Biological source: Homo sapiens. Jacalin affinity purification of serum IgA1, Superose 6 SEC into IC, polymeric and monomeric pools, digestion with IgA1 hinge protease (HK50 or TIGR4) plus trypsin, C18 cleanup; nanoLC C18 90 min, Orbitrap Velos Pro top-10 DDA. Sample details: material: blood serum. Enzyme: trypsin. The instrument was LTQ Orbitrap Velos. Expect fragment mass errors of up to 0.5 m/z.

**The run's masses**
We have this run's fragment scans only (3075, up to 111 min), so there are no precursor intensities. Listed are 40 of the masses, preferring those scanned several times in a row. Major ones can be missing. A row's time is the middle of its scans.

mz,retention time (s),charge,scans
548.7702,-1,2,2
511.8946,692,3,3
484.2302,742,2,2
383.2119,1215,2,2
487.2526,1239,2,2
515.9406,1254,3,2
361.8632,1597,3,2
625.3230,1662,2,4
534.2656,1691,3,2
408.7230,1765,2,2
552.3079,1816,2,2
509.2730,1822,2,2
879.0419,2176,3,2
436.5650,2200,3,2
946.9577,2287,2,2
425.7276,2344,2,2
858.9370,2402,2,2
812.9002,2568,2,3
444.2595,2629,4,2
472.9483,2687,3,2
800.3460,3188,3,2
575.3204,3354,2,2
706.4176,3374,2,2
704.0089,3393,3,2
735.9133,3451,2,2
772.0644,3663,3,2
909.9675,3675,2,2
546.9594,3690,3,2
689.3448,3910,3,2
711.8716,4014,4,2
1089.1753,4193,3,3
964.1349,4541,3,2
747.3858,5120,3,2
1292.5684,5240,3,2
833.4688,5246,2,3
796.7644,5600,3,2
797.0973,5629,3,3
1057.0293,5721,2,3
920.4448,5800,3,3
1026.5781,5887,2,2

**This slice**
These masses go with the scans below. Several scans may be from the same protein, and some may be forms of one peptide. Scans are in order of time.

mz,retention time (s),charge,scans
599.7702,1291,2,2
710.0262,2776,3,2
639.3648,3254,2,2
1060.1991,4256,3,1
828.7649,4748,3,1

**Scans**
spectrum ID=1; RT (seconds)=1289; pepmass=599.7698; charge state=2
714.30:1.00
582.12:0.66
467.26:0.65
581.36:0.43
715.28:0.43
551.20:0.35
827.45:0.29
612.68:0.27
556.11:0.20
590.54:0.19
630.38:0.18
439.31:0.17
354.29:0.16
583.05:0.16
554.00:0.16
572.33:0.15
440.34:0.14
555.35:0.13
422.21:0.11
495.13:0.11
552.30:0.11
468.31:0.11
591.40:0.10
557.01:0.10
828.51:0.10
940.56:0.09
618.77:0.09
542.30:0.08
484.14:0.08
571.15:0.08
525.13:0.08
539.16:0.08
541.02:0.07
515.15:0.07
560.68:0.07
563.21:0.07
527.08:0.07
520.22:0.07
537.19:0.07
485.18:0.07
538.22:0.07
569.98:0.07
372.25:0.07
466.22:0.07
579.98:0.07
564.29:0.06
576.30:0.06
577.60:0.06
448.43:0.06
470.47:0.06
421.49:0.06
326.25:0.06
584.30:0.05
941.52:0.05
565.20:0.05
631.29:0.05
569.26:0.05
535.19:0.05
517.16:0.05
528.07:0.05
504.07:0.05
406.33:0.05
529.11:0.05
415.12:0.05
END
Interpretation: EEIIYEC[+57.0215]DK - 99%
Marked peaks: 714.30: y5 | 467.26: b4-H2O | 715.28: y5 13C | 551.20: y4 | 827.45: y6 | 630.38: b5-H2O | 354.29: b3-H2O | 422.21: y3 | 552.30: y4 13C | 468.31: b4-H2O 13C | 828.51: y6 13C | 940.56: y7 | 372.25: b3 | 941.52: y7 13C | 631.29: b5-H2O 13C

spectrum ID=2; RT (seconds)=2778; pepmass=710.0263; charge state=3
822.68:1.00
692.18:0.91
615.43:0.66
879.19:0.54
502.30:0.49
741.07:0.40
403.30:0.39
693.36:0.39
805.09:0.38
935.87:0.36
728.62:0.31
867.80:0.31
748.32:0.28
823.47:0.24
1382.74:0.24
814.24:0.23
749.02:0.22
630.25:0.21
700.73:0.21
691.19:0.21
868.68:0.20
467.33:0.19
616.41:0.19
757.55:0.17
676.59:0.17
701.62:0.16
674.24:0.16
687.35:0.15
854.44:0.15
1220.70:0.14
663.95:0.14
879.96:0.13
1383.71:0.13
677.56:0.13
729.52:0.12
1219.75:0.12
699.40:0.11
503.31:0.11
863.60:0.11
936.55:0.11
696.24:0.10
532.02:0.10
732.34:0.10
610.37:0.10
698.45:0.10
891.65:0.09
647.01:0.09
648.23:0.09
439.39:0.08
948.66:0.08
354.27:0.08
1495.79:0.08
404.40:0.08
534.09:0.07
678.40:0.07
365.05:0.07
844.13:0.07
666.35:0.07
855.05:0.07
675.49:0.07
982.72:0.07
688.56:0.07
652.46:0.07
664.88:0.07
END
Interpretation: EEIIYEC[+57.0215]DKGYILVGQAK - 99%
Marked peaks: 822.68: y14++ | 615.43: y6 | 879.19: y15++ | 502.30: y5 | 741.07: y13++ | 403.30: y4 | 805.09: b13-H2O++ | 935.87: y16++ | 728.62: y7 | 630.25: b5-H2O | 700.73: b11++ | 467.33: b4-H2O | 616.41: y6 13C | 757.55: b12++ | 676.59: y12++ | 854.44: b14-H2O++ | 729.52: y7 13C | 503.31: y5 13C | 863.60: b14++ | 610.37: b10-H2O++ | 891.65: y8 | 948.66: y9 | 354.27: b3-H2O | 1495.79: b12-H2O | 404.40: y4 13C | 365.05: y7++ | 982.72: b17-H2O++

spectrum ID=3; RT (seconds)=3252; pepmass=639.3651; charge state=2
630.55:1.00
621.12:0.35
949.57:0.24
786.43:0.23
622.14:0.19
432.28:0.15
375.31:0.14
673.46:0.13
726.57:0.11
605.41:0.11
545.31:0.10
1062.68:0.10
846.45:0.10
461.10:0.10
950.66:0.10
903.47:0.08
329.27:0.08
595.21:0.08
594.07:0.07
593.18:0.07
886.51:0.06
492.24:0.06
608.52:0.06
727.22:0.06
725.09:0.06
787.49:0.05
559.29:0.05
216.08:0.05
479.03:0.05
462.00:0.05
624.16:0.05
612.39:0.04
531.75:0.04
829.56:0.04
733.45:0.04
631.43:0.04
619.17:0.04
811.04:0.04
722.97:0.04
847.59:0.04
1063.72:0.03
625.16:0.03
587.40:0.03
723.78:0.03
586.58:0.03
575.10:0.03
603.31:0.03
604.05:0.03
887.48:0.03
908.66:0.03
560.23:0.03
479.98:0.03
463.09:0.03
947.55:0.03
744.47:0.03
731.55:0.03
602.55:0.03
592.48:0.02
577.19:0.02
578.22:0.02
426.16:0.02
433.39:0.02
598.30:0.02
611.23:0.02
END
Interpretation: NLTYLQLKER - 75% / NTLYLQLKER - 20%
The order of two neighbouring residues is in doubt.
Marked peaks, assuming the first: 630.55: prec-H2O++ | 949.57: y7 | 786.43: y6 | 432.28: y3 | 673.46: y5 | 605.41: b5 | 545.31: y4 | 846.45: b7 | 950.66: y7 13C | 329.27: b3 | 492.24: b4 | 787.49: y6 13C | 829.56: b7-NH3 | 733.45: b6 | 847.59: b7 13C | 587.40: b5-H2O | 433.39: y3 13C

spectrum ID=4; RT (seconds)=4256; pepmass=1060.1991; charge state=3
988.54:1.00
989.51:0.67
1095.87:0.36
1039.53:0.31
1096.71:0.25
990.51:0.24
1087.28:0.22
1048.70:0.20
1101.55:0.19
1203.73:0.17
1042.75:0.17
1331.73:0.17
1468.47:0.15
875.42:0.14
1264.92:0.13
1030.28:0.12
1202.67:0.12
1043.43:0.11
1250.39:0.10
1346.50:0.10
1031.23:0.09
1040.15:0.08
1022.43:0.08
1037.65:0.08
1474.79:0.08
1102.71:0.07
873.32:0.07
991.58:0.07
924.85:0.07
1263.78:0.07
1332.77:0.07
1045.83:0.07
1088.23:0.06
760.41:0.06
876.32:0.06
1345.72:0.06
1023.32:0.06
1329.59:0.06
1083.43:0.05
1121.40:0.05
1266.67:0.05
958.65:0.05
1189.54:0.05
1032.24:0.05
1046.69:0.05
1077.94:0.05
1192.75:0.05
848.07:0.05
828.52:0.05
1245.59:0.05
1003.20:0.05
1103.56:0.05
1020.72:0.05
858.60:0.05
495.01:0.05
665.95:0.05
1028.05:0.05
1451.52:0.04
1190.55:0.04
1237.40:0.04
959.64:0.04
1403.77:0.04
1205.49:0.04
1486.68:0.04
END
Interpretation: not identified

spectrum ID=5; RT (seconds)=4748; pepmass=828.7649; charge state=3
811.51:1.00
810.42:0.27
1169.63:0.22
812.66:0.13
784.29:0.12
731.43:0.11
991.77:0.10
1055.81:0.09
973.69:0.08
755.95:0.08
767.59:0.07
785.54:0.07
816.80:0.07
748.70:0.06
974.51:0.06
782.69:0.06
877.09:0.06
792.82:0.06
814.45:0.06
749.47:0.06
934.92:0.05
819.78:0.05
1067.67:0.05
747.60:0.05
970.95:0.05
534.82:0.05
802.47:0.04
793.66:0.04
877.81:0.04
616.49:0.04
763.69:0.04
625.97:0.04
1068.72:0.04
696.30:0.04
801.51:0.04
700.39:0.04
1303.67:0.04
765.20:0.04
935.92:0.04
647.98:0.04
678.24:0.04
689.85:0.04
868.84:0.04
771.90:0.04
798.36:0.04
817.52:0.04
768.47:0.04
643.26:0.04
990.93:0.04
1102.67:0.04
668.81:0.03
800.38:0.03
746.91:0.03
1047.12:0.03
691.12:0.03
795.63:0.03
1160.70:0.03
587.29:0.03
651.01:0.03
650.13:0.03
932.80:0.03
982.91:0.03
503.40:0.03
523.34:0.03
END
Interpretation: NFVASHIANILNSEELDIQDLK at M+1 - 70% / N[+0.9840]FVASHIANILNSEELDIQDLK - 15% / something unlisted - 15%
Deamidation and a 13C precursor both add about 1 Da.
Marked peaks, assuming the first: 811.51: b15-H2O++ | 731.43: y6 | 973.69: y8 | 755.95: b14++ | 974.51: y8 13C | 1067.67: b10 | 616.49: y5 | 1068.72: b10 13C | 1303.67: y11 | 647.98: b12++ | 1102.67: y9 | 503.40: y4

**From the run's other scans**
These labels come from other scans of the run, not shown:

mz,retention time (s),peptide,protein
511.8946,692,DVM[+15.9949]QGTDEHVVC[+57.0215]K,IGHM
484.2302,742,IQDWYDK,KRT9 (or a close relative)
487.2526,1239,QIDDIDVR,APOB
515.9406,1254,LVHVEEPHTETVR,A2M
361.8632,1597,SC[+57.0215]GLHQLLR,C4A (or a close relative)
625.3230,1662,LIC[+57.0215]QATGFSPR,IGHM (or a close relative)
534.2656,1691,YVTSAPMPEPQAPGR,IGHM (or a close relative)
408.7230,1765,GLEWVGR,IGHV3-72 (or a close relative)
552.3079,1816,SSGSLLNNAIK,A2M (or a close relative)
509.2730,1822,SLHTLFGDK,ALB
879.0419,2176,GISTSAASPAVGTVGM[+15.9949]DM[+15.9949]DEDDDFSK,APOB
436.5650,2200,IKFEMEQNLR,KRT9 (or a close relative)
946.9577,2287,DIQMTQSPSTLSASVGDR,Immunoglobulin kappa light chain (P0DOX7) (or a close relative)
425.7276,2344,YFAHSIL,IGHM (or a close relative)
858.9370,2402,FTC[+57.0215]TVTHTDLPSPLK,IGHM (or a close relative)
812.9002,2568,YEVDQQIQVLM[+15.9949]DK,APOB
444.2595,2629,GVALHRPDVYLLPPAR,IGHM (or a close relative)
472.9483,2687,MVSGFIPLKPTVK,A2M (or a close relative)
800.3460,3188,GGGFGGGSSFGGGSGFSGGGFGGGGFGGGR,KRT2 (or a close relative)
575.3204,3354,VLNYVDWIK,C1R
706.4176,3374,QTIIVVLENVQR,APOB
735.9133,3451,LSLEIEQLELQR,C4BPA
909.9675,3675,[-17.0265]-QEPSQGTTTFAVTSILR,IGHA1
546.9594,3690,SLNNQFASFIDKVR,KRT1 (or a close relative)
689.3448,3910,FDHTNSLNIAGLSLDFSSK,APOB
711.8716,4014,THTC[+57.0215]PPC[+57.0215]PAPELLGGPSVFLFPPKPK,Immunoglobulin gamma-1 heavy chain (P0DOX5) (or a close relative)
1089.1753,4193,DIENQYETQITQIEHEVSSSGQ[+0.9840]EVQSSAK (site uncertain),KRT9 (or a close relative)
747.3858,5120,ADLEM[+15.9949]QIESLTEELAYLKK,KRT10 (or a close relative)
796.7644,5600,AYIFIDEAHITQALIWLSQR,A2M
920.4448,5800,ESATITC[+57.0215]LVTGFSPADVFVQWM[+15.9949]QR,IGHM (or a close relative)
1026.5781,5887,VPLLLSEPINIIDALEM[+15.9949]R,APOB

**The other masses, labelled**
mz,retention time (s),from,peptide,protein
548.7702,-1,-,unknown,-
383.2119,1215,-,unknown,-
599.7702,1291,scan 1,EEIIYEC[+57.0215]DK,C4BPA
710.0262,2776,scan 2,EEIIYEC[+57.0215]DKGYILVGQAK,C4BPA
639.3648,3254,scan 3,NLTYLQLKER (uncertain),"DSP, if the peptide is right"
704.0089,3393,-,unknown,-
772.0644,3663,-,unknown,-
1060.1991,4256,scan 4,unknown,-
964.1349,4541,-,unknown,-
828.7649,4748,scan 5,NFVASHIANILNSEELDIQDLK at M+1 (uncertain),APOB
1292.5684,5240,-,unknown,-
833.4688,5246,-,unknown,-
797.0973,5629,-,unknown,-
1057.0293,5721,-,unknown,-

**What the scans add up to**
- Scans 1 and 2: 2 peptides of C4b-binding protein alpha chain (C4BPA, P04003). These scans cover residues 448-465 of its 597 residues.